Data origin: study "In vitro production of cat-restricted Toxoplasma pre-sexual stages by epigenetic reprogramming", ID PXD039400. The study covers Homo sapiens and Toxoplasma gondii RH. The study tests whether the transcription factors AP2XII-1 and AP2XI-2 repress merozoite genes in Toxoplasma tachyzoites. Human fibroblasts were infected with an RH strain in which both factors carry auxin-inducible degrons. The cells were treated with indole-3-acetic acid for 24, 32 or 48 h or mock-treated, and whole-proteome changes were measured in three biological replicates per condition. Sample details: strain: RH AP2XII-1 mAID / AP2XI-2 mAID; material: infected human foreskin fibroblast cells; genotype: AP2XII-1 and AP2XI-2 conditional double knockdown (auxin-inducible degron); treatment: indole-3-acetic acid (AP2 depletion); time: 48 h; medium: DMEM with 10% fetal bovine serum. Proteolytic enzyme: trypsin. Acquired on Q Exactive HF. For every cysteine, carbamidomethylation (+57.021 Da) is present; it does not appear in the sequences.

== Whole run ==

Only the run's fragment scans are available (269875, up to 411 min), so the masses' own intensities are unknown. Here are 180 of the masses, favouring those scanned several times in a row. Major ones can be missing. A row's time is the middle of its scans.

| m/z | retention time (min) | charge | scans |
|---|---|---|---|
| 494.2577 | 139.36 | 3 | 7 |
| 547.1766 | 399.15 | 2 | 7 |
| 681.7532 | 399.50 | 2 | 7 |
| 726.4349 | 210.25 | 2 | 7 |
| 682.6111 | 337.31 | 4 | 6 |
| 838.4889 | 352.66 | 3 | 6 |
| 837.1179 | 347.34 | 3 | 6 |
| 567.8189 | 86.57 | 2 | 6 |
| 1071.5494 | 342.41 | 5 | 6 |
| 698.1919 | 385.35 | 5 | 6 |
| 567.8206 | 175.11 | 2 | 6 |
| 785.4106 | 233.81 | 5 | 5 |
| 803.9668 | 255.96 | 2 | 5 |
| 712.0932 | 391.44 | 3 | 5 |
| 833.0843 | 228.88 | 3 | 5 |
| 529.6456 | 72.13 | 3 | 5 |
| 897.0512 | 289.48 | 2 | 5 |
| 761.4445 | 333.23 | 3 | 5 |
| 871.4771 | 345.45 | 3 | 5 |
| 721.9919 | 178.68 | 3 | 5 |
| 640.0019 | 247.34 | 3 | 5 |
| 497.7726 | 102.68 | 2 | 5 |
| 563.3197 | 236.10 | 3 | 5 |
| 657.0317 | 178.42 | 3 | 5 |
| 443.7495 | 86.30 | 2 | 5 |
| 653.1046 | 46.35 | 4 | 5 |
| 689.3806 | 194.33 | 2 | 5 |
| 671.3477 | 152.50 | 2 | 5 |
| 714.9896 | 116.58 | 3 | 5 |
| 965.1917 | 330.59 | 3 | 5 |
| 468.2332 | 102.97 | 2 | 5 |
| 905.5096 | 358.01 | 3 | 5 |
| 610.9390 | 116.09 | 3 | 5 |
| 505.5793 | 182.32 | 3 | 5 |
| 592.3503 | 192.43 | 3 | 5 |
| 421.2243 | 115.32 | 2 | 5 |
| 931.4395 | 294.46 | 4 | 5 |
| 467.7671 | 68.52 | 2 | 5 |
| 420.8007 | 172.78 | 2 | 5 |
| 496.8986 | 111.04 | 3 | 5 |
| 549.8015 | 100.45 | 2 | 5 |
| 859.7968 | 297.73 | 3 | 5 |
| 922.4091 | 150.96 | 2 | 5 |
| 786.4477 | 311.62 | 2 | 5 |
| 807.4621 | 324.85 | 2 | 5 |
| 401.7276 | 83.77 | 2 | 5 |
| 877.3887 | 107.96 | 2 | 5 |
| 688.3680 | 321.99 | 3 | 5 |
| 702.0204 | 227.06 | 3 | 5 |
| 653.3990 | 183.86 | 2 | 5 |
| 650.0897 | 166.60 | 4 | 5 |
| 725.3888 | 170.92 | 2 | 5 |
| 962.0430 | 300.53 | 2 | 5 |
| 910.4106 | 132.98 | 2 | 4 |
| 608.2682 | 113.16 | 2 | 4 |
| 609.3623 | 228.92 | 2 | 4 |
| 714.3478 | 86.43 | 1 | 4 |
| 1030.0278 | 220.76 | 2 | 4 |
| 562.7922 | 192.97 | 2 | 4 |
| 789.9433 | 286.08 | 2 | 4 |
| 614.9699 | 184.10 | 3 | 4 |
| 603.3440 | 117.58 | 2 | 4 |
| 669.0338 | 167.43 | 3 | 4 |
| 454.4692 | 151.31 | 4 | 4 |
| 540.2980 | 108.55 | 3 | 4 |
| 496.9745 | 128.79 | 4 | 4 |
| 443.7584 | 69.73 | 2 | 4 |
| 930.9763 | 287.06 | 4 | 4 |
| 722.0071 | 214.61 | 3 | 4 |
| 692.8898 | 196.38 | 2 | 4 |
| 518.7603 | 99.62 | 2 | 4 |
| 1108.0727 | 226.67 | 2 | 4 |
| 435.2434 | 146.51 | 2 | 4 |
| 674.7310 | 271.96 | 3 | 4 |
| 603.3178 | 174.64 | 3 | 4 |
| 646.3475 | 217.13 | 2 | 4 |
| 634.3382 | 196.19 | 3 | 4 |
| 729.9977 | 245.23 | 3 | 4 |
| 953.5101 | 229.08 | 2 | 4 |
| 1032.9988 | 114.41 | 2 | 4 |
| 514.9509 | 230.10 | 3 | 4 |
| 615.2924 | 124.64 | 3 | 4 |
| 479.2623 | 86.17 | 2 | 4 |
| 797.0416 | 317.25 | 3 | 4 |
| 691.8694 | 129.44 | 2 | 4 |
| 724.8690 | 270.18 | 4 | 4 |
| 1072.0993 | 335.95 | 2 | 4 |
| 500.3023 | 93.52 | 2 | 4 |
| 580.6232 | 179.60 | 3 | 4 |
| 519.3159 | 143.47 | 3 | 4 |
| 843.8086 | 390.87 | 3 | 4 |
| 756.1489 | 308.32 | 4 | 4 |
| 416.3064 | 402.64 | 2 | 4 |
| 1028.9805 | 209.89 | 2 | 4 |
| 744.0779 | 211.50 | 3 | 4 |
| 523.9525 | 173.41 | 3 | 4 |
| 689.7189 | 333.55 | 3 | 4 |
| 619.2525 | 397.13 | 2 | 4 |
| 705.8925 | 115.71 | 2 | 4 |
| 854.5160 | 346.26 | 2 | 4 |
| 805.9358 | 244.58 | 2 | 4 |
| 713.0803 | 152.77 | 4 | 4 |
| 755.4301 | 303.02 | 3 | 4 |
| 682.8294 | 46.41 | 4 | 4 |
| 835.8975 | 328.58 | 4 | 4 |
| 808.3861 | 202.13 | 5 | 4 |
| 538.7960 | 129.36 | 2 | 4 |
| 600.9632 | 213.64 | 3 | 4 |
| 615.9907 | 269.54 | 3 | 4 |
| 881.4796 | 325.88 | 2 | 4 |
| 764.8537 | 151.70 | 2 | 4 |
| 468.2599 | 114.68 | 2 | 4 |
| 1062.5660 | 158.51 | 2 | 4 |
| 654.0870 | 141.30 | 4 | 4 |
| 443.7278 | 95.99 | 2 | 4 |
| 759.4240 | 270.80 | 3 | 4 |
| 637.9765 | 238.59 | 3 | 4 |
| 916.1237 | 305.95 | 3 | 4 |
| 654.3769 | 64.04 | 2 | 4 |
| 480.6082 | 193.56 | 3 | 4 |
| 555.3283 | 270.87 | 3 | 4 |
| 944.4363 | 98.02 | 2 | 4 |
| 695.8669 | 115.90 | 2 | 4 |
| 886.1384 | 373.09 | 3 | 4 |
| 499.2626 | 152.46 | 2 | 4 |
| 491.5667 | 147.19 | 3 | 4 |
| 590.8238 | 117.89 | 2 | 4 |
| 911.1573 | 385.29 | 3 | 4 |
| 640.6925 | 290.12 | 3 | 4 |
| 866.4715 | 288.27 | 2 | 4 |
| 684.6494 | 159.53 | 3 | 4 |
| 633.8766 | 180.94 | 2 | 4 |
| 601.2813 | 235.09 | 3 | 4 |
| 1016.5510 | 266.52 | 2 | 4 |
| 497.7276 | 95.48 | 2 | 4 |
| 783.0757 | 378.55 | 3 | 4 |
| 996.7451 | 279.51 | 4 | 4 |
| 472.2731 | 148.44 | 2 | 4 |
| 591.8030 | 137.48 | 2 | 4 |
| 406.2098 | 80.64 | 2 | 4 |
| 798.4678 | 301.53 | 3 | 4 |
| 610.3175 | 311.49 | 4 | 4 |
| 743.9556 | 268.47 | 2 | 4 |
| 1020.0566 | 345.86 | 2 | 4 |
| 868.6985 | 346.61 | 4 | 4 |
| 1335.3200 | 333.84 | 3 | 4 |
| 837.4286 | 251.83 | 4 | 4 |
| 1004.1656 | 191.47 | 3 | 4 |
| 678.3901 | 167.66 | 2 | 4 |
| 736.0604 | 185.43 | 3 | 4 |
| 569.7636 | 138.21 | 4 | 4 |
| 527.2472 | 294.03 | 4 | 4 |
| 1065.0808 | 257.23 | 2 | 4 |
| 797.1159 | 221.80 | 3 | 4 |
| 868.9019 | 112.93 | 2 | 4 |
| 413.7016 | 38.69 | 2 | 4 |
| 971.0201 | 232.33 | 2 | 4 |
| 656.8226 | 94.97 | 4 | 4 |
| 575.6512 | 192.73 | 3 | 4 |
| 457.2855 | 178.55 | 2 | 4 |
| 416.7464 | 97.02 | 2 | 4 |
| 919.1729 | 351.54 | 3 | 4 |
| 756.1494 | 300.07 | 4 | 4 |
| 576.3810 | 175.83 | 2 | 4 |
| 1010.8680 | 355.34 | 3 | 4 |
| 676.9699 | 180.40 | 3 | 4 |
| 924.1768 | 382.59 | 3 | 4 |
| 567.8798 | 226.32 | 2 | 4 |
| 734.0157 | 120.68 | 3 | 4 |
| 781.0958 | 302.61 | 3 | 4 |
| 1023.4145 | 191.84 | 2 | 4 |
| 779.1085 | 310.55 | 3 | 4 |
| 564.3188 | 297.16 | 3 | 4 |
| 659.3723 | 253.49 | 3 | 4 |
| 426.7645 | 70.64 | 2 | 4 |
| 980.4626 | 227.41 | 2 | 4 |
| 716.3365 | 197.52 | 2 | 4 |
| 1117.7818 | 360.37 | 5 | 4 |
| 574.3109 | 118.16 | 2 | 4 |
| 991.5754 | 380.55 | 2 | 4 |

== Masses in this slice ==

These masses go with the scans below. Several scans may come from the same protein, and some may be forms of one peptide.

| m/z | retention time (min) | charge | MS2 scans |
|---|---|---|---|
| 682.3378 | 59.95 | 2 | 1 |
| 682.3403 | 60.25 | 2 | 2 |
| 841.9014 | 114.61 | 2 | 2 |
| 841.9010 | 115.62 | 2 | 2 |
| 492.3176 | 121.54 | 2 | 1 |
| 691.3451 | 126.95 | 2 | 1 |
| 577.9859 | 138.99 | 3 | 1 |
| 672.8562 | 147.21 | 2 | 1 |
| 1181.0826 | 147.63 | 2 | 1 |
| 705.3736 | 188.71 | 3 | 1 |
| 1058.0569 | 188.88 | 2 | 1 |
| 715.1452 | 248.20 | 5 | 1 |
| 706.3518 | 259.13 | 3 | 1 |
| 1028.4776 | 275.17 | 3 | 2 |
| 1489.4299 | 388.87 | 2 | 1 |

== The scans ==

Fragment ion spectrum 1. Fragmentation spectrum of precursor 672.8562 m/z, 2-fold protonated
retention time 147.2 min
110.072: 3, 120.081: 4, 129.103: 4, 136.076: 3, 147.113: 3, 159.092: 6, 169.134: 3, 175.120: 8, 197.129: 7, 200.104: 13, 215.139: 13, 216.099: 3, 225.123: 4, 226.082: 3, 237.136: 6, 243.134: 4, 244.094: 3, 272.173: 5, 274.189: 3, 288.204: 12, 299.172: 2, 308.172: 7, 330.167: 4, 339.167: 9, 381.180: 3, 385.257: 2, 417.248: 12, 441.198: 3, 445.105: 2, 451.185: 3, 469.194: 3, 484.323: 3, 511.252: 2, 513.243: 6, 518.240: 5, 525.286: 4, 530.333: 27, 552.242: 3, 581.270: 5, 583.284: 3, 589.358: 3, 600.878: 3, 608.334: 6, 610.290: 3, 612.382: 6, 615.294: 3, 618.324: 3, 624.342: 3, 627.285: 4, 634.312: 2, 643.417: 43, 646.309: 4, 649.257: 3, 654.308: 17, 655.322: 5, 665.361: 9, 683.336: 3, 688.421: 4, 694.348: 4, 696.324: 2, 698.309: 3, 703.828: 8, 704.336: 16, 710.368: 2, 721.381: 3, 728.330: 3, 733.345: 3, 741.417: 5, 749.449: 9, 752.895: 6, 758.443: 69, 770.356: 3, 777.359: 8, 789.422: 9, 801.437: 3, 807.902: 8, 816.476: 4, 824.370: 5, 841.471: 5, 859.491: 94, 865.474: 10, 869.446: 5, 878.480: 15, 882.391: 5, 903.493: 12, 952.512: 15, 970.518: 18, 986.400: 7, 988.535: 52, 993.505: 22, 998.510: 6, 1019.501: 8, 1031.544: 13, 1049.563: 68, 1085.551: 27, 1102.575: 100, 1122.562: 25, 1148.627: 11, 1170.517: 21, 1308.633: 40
Putative peptide: ELNETDILELR - 0.99
Peak annotations: y1 = 175.12 | y2 = 288.20 | y3 = 417.25 | y4 = 530.33 | y5 = 643.42 | y6 = 758.44 | y7 = 859.49 | y8 = 988.54 | y9 = 1102.58 | y10 2+ = 608.33 | b2 = 243.13 | y6-NH3 = 741.42 | y8-H2O = 970.52 | y9-NH3 = 1085.55 | b2-H2O = 225.12 | b3-H2O = 339.17 | b4-NH3 = 469.19 | a2 = 215.14 | int. NE-CO = 216.10 | int. NE-H2O = 226.08 | int. NE = 244.09 | int. TDI = 330.17

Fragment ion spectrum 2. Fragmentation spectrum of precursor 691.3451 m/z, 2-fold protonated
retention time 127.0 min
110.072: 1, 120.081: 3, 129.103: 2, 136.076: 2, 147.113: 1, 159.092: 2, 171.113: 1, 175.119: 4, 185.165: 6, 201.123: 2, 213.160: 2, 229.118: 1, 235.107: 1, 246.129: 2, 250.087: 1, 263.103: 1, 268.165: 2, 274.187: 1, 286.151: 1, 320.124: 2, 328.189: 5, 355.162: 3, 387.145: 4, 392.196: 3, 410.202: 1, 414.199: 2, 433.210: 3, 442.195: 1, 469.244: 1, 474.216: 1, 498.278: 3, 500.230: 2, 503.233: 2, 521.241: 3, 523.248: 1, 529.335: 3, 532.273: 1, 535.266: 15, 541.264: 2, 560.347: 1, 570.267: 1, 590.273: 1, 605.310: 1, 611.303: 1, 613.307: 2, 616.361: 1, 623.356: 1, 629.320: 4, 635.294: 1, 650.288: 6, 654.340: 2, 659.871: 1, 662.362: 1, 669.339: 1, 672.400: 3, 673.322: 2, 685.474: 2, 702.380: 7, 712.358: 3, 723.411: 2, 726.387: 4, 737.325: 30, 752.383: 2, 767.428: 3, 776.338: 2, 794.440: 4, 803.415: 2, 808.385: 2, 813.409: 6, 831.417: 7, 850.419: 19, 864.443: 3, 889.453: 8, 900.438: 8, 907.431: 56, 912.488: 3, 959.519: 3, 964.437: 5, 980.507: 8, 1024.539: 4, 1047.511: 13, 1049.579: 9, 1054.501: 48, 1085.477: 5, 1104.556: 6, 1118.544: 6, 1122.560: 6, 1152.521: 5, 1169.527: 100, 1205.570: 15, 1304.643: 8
Putative peptide: VIDFGLSDTMQR - 0.99
Peak annotations: y1 = 175.12 | y4 = 535.27 | y5 = 650.29 | y6 = 737.33 | y8 = 907.43 | y9 = 1054.50 | y10 = 1169.53 | b2 = 213.16 | b3 = 328.19 | b5 = 532.27 | y2-NH3 = 286.15 | a2 = 185.17 | int. GL = 171.11 | int. LS = 201.12 | int. ID = 229.12 | int. DF-CO = 235.11 | int. DF = 263.10 | int. DFG = 320.12 | int. IDFG = 433.21 | imm(F) = 120.08

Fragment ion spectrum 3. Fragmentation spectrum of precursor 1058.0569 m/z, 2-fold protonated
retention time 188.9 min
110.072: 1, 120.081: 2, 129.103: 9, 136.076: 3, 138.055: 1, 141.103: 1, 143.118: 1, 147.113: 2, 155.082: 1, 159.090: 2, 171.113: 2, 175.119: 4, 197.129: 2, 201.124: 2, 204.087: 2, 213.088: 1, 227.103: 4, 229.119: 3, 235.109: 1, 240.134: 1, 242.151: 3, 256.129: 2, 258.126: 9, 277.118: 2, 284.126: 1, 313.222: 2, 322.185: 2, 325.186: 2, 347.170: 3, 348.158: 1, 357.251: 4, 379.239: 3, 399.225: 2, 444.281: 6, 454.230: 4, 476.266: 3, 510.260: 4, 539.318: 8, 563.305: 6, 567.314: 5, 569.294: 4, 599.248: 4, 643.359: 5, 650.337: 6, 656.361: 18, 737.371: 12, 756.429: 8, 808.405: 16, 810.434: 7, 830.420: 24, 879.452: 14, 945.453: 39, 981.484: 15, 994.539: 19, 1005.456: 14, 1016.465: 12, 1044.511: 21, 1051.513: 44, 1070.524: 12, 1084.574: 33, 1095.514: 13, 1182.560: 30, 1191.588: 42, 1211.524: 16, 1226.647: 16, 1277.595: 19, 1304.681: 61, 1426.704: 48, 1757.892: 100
Putative peptide: DLKPENILFVDSSPDSPIK via the M+1 peak - 0.99
Peak annotations: y1 = 147.11 | y3 = 357.25 | y4 = 444.28 | y6 = 656.36 | y8 = 830.42 | y9 = 945.45 | y10 = 1044.51 | y11 = 1191.59 | y12 = 1304.68 | y16 2+ = 879.45 | b2 = 229.12 | b7 = 810.43 | b16 = 1757.89 | y1-H2O = 129.10 | a2 = 201.12 | int. PD = 213.09 | int. PE = 227.10 | int. PENI = 454.23 | int. PENIL = 567.31 | imm(F) = 120.08

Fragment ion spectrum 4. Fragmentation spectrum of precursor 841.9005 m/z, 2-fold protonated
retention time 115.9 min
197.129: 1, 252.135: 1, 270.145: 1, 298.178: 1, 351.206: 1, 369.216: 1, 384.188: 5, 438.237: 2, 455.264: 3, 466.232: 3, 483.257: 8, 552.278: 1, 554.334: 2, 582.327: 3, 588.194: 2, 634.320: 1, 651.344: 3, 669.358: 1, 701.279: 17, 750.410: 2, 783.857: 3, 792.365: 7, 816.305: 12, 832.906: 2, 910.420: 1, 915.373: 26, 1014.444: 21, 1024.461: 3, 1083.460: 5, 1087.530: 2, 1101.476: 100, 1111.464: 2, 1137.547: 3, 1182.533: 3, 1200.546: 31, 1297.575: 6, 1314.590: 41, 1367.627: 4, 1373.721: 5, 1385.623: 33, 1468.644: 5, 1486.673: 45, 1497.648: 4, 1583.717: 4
Putative peptide: SIPARGSTNSYATDDK - 0.30; or none of these - 0.70
Peak annotations: y9 = 1014.44 | y10 = 1101.48 | y12 = 1314.59 | y13 = 1385.62 | b3 = 298.18 | b4 = 369.22 | b6 = 582.33 | b7 = 669.36 | y10-H2O = 1083.46 | y12-NH3 = 1297.58 | y13-H2O = 1367.63 | b4-H2O = 351.21 | precursor-H2O 2+ = 832.91

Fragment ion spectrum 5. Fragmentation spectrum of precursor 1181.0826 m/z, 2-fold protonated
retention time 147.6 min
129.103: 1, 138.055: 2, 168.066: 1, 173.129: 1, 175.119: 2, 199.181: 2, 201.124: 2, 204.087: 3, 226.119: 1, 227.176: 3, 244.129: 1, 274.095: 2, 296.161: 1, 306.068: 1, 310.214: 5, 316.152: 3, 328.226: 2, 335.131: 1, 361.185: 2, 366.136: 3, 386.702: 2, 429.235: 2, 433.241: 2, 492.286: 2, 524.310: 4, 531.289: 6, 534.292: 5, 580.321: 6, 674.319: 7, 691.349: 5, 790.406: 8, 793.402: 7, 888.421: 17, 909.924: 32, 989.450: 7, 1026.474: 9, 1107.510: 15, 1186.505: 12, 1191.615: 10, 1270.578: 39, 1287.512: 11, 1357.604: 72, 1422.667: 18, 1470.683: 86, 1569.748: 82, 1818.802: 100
Putative peptide: ILTVDPPTTGEEWQCVTSQAK via the M+1 peak - 0.90
Peak annotations: y4 = 433.24 | y5 = 534.29 | y7 = 793.40 | y9 = 1107.51 | y16 = 1818.80 | y16 2+ = 909.92 | b2 = 227.18 | b3 = 328.23 | y1-H2O = 129.10 | y2-NH3 = 201.12 | b3-H2O = 310.21 | b5-H2O = 524.31 | a2 = 199.18 | int. PPT = 296.16 | int. TVD = 316.15 | int. LTVD = 429.24

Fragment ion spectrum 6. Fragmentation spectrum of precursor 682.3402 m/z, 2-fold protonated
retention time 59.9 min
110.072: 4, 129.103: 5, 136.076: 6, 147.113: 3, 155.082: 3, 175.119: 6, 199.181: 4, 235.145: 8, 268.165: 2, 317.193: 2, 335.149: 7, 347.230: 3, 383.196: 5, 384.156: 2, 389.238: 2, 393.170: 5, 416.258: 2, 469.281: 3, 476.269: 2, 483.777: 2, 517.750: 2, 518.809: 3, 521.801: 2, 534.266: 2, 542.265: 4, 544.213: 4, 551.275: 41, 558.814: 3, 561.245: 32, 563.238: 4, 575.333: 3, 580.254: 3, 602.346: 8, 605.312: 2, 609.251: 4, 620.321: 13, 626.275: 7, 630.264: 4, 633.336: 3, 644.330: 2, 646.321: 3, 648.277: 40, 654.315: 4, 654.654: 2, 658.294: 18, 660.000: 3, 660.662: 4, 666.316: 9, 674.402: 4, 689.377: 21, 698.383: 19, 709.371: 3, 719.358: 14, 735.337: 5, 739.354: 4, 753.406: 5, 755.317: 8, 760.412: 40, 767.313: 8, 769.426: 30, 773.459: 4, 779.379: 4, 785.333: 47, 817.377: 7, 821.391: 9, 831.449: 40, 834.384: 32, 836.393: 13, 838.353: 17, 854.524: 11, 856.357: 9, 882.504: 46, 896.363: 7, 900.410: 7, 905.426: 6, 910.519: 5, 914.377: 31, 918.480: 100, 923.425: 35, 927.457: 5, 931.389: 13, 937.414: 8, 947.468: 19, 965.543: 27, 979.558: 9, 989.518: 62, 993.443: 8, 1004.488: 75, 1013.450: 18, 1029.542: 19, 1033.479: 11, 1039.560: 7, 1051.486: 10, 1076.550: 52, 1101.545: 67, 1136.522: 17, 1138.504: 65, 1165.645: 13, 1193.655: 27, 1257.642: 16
Putative peptide: YVPGLDNEETVK - 0.99
Peak annotations: y1 = 147.11 | y3 = 347.23 | y4 = 476.27 | y5 = 605.31 | y6 = 719.36 | y7 = 834.38 | y8 = 947.47 | y9 = 1004.49 | y10 = 1101.55 | y10 2+ = 551.28 | y1-H2O = 129.10 | y10-H2O 2+ = 542.27 | a2 = 235.15 | imm(Y) = 136.08

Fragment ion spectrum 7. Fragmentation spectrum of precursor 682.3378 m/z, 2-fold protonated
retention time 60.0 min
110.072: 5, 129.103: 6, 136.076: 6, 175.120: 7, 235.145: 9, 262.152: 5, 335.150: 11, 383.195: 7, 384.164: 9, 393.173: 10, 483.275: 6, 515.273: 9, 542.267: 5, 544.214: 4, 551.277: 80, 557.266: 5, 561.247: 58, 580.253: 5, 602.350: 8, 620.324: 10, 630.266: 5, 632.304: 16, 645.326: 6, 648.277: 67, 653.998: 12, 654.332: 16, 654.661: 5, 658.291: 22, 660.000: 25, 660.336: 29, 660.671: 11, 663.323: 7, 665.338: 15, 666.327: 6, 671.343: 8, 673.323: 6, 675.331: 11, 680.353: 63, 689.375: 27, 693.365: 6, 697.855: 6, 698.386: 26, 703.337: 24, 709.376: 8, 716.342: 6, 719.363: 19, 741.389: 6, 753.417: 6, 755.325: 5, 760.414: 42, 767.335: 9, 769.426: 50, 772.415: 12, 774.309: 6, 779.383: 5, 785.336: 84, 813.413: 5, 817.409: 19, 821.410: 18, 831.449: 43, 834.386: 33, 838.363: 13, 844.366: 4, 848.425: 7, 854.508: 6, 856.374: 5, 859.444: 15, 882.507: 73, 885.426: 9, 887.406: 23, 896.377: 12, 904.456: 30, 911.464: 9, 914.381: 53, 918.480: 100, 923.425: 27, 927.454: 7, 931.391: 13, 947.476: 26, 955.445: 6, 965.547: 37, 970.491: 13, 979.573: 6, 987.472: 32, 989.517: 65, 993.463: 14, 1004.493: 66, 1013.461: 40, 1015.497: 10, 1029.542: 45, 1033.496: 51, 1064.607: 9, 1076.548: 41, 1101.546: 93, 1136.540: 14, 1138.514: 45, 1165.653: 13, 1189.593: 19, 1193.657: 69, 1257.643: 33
Same precursor as scan 6 and at about the same time. The peaks in common include scan 6's y6, y7, y8, y9, y10 and y10 2+.
Putative peptide: YVPGLDNEETVK - 0.70; or none of these - 0.30
Peak annotations: y6 = 719.36 | y7 = 834.39 | y8 = 947.48 | y9 = 1004.49 | y10 = 1101.55 | y10 2+ = 551.28 | b6 = 645.33 | y1-H2O = 129.10 | y9-NH3 = 987.47 | y10-H2O 2+ = 542.27 | a2 = 235.15 | imm(Y) = 136.08

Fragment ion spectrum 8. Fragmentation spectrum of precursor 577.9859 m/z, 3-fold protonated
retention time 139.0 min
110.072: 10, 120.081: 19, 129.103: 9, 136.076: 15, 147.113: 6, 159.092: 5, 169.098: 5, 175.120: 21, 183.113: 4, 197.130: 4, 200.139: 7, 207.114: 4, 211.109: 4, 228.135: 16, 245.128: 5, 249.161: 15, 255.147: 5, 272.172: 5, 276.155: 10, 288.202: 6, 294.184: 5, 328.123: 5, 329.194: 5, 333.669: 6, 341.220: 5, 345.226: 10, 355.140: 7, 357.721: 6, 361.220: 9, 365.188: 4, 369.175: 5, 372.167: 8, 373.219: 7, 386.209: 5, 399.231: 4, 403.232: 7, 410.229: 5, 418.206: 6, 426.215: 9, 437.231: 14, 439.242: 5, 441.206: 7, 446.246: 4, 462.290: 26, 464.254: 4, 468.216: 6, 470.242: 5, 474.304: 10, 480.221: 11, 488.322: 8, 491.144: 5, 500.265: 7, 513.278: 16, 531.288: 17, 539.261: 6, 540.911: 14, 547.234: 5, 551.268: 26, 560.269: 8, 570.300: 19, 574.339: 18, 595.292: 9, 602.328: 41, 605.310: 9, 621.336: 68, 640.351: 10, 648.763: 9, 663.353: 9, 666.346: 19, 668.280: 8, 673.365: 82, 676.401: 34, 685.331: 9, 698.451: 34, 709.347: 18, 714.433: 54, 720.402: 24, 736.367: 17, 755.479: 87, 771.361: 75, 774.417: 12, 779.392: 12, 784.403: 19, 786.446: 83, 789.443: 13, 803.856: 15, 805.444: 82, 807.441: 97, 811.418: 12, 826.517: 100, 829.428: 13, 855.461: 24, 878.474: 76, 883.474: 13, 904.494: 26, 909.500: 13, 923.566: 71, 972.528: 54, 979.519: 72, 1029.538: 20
Putative peptide: QAKPSQLTASVFEGLR - 0.99
Peak annotations: y1 = 175.12 | y2 = 288.20 | y3 = 345.23 | y5 = 621.34 | y6 = 720.40 | y7 = 807.44 | y8 = 878.47 | y9 = 979.52 | b6 = 640.35 | y11-NH3 2+ = 602.33 | imm(F) = 120.08

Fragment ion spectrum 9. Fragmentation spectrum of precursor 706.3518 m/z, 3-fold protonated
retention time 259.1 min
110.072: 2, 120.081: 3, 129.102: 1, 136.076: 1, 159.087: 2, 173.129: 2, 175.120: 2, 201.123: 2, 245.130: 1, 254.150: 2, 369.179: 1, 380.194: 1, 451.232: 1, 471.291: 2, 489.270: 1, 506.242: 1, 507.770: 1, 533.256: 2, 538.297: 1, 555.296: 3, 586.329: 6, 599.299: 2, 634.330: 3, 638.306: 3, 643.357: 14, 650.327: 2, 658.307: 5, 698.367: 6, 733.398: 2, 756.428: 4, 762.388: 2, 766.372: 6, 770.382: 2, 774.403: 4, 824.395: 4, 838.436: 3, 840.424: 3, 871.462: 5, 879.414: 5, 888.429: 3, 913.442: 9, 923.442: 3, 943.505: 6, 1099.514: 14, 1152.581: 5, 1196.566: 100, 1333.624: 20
Putative peptide: LSAAQALEHPWFQFMQGR - 0.99
Peak annotations: y1 = 175.12 | y5 = 638.31 | y6 = 766.37 | y7 = 913.44 | y8 = 1099.51 | y9 = 1196.57 | y10 = 1333.62 | y15 2+ = 923.44 | b2 = 201.12 | b15 2+ = 879.41 | b3-H2O = 254.15 | a2 = 173.13 | int. LEH = 380.19 | int. ALEH = 451.23 | imm(H) = 110.07 | imm(F) = 120.08

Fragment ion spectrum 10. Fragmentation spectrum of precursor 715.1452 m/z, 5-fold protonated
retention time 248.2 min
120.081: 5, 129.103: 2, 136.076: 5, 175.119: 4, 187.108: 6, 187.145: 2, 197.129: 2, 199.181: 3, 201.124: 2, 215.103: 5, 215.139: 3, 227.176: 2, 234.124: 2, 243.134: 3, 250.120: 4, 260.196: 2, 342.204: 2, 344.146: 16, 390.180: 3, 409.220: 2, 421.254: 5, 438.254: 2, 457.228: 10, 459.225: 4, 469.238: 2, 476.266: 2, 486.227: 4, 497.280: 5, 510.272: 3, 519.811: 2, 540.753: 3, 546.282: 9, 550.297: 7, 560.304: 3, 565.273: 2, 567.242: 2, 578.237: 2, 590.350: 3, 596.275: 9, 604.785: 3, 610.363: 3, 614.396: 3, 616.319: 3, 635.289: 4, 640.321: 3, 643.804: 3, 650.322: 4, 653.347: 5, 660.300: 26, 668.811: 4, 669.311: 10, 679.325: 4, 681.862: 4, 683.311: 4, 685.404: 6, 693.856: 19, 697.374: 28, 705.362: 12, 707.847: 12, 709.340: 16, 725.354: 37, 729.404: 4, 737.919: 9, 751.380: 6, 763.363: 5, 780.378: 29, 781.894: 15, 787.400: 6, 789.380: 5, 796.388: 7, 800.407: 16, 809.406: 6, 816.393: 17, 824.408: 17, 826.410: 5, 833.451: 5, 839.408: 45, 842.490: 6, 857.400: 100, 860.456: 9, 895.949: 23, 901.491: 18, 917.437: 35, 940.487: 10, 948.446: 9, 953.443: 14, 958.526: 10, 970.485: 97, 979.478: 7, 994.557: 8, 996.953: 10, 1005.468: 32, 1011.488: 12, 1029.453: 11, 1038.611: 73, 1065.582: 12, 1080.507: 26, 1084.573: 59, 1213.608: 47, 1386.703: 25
Putative peptide: NYDLDRDGEIDKEAFIDILQQYHAYHYAR - 0.99
Peak annotations: y1 = 175.12 | y3 = 409.22 | y4 = 546.28 | y5 = 709.34 | y6 = 780.38 | y7 = 917.44 | y7 2+ = 459.23 | y8 = 1080.51 | y8 2+ = 540.75 | y9 2+ = 604.79 | y10 2+ = 668.81 | y11 2+ = 725.35 | y12 2+ = 781.89 | y13 2+ = 839.41 | y14 2+ = 895.95 | b10 2+ = 596.28 | b17 2+ = 1005.47 | y6-NH3 = 763.36 | y10-NH3 2+ = 660.30 | b17-NH3 2+ = 996.95 | a2 = 250.12 | int. IDI = 342.20 | imm(F) = 120.08 | imm(Y) = 136.08
Looks chimeric with: DVELLCFEFVR/2 at m/z 713.85, with b2 = 215.10 | b3 = 344.15 | y3 = 421.25 | b4 = 457.23 | y4 = 550.30 | y6 = 857.40 | y7 = 970.49

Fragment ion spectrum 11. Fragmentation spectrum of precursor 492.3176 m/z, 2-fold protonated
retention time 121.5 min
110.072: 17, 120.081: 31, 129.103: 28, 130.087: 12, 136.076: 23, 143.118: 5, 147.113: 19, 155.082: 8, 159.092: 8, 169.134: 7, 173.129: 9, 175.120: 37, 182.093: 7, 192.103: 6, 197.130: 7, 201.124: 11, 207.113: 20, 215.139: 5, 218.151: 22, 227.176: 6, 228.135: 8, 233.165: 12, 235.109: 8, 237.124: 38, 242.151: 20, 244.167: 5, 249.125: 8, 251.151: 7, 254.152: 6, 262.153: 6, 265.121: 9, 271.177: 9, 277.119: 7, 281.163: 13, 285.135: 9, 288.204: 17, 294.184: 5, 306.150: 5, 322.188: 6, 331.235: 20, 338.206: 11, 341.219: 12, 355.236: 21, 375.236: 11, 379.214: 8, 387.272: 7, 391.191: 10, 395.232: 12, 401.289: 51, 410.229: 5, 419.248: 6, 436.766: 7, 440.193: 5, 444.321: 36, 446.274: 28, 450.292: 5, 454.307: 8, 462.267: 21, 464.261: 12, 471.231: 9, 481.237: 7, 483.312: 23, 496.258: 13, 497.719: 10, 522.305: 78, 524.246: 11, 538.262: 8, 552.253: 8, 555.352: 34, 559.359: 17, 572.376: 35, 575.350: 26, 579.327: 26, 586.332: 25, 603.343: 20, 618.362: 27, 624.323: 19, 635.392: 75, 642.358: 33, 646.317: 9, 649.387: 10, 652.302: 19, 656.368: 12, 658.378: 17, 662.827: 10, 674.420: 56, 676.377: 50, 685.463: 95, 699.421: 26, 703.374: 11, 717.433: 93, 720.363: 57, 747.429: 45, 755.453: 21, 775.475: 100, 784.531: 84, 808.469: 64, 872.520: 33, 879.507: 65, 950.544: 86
Putative peptide: QAVLQLLAK - 0.99
Peak annotations: y1 = 147.11 | y2 = 218.15 | y3 = 331.24 | y4 = 444.32 | y5 = 572.38 | y6 = 685.46 | y7 = 784.53 | y1-H2O = 129.10 | y1-NH3 = 130.09 | y2-NH3 = 201.12 | y5-NH3 = 555.35 | b2-H2O = 182.09 | b3-H2O = 281.16 | b4-NH3 = 395.23 | b5-H2O = 522.31 | b6-H2O = 635.39 | a3 = 271.18 | precursor-H2O 2+ = 483.31 | int. VLQ = 341.22 | int. LQL = 355.24 | int. VLQL = 454.31

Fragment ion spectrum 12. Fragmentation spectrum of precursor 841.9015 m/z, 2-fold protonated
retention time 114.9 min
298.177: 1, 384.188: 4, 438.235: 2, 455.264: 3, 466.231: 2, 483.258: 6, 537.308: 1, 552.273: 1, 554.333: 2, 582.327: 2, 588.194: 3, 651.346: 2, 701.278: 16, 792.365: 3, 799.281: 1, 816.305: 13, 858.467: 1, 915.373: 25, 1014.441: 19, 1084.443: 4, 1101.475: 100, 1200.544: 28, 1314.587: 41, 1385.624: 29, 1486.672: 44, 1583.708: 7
Putative peptide: SIPARGSTNSYATDDK - 0.50; or none of these - 0.50
Peak annotations: y9 = 1014.44 | y10 = 1101.48 | y12 = 1314.59 | y13 = 1385.62 | b3 = 298.18 | b6 = 582.33 | y10-NH3 = 1084.44 | b7-H2O = 651.35

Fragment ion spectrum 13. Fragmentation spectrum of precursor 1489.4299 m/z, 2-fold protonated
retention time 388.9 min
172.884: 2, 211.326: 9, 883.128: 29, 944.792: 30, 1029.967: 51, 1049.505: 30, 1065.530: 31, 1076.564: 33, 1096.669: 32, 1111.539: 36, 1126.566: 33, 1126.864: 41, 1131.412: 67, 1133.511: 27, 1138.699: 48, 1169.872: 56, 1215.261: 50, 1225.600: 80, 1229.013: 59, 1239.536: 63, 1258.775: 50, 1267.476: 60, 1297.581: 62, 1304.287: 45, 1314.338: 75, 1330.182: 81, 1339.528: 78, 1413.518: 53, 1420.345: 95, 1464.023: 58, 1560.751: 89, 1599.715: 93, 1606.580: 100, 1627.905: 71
Putative peptide: unassigned

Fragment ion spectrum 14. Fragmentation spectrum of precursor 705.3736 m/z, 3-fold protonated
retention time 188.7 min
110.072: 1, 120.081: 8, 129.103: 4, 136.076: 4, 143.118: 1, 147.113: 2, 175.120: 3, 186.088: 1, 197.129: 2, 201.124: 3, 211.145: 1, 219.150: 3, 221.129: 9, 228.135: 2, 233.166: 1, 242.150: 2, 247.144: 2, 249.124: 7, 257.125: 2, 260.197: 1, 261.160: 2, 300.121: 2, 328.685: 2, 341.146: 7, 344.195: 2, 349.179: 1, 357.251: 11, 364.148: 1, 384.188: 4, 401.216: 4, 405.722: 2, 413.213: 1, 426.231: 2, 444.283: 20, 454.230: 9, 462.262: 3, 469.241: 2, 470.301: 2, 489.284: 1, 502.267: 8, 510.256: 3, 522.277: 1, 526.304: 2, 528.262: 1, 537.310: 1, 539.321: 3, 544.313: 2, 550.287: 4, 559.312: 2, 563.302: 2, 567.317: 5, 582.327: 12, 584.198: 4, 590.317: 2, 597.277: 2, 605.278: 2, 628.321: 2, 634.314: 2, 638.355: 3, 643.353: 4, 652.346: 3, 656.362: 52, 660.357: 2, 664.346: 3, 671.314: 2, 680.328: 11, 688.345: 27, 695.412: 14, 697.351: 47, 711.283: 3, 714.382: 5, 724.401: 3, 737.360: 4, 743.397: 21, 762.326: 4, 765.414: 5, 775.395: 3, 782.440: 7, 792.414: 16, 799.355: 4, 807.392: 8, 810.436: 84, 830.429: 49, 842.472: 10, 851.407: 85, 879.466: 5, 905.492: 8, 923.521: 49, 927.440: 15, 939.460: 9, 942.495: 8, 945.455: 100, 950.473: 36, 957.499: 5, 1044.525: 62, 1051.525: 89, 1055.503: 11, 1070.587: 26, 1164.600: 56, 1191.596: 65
Putative peptide: DLKPENILFVDSSPDSPIK - 0.99
Peak annotations: y1 = 147.11 | y2 = 260.20 | y3 = 357.25 | y4 = 444.28 | y5 = 559.31 | y6 = 656.36 | y6 2+ = 328.69 | y7 = 743.40 | y8 = 830.43 | y9 = 945.46 | y10 = 1044.53 | y11 = 1191.60 | b6 = 697.35 | b6 2+ = 349.18 | b7 = 810.44 | b7 2+ = 405.72 | b8 = 923.52 | b8 2+ = 462.26 | b9 = 1070.59 | y1-H2O = 129.10 | y6-H2O = 638.36 | y9-H2O = 927.44 | b6-NH3 = 680.33 | a2 = 201.12 | a7 = 782.44 | int. PI = 211.15 | int. FV-CO = 219.15 | int. NI = 228.14 | int. LF-CO = 233.17 | int. FV = 247.14 | int. LF = 261.16 | int. SPD = 300.12 | int. PEN = 341.15 | int. PENI = 454.23 | int. KPEN = 469.24 | int. PDSPI = 510.26 | int. PENIL = 567.32 | int. PENILF = 714.38 | imm(F) = 120.08

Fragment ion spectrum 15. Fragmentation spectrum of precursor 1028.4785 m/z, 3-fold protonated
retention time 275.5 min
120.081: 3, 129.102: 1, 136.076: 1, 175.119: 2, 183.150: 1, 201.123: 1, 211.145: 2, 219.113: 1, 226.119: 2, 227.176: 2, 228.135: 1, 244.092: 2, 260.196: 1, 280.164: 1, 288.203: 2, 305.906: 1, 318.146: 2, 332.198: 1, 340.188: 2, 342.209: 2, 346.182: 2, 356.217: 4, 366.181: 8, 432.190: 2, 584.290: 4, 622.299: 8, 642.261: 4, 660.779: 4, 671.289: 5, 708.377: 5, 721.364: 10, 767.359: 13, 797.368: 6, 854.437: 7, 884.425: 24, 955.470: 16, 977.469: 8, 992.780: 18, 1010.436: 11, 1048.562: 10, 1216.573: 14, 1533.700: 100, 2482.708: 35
Putative peptide: AFFLPQSATADQDSAPGYNFAYVFENGR - 0.90
Peak annotations: y1 = 175.12 | y3 = 346.18 | y5 = 622.30 | y6 = 721.36 | y7 = 884.43 | y8 = 955.47 | y10 = 1216.57 | y13 = 1533.70 | y13 2+ = 767.36 | b2 = 219.11 | b3 = 366.18 | int. LP-CO = 183.15 | int. LP = 211.15 | int. PQ = 226.12 | int. DQ = 244.09 | int. PGY = 318.15 | int. PGYN = 432.19 | imm(F) = 120.08 | imm(Y) = 136.08

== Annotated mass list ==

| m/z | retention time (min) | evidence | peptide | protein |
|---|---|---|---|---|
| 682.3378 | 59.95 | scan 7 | YVPGLDNEETVK (uncertain) | non-specific serine/threonine protein kinase (V4ZJW8), if the peptide is right |
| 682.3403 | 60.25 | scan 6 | YVPGLDNEETVK | non-specific serine/threonine protein kinase (V4ZJW8) |
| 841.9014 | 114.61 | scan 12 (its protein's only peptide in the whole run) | SIPARGSTNSYATDDK (uncertain) | Uncharacterized protein (A0A125YQQ5), if the peptide is right (rests on one peptide) |
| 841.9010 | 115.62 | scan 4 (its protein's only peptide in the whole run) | SIPARGSTNSYATDDK (only a guess) | Uncharacterized protein (A0A125YQQ5), if the peptide is right (rests on one peptide) |
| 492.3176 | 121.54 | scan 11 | QAVLQLLAK | non-specific serine/threonine protein kinase (V4ZJW8) |
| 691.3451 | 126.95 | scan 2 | VIDFGLSDTMQR | non-specific serine/threonine protein kinase (V4ZJW8) |
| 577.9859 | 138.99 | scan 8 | QAKPSQLTASVFEGLR | non-specific serine/threonine protein kinase (V4ZJW8) |
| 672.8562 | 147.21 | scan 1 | ELNETDILELR | non-specific serine/threonine protein kinase (V4ZJW8) |
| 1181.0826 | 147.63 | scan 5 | ILTVDPPTTGEEWQCVTSQAK via the M+1 peak | non-specific serine/threonine protein kinase (V4ZJW8) |
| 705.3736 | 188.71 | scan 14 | DLKPENILFVDSSPDSPIK | non-specific serine/threonine protein kinase (V4ZJW8) |
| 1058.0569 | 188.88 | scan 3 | DLKPENILFVDSSPDSPIK via the M+1 peak | non-specific serine/threonine protein kinase (V4ZJW8) |
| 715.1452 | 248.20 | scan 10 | NYDLDRDGEIDKEAFIDILQQYHAYHYAR | non-specific serine/threonine protein kinase (V4ZJW8) |
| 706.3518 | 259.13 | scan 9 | LSAAQALEHPWFQFMQGR | non-specific serine/threonine protein kinase (V4ZJW8) |
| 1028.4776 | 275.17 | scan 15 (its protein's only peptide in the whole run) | AFFLPQSATADQDSAPGYNFAYVFENGR | SUSA (A0A0F7USV0) (rests on one peptide) |
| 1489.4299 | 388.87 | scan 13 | unassigned | - |

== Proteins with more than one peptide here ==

- Scans 1, 2, 3, 5, 6, 8, 9, 10, 11 and 14: 9 peptides of non-specific serine/threonine protein kinase (BN1205_006910, V4ZJW8, Toxoplasma gondii). These scans cover residues 79-107, 308-338, 421-432, 435-455, 470-503 and 513-532 of its 666 residues. Scan 7 may belong here too.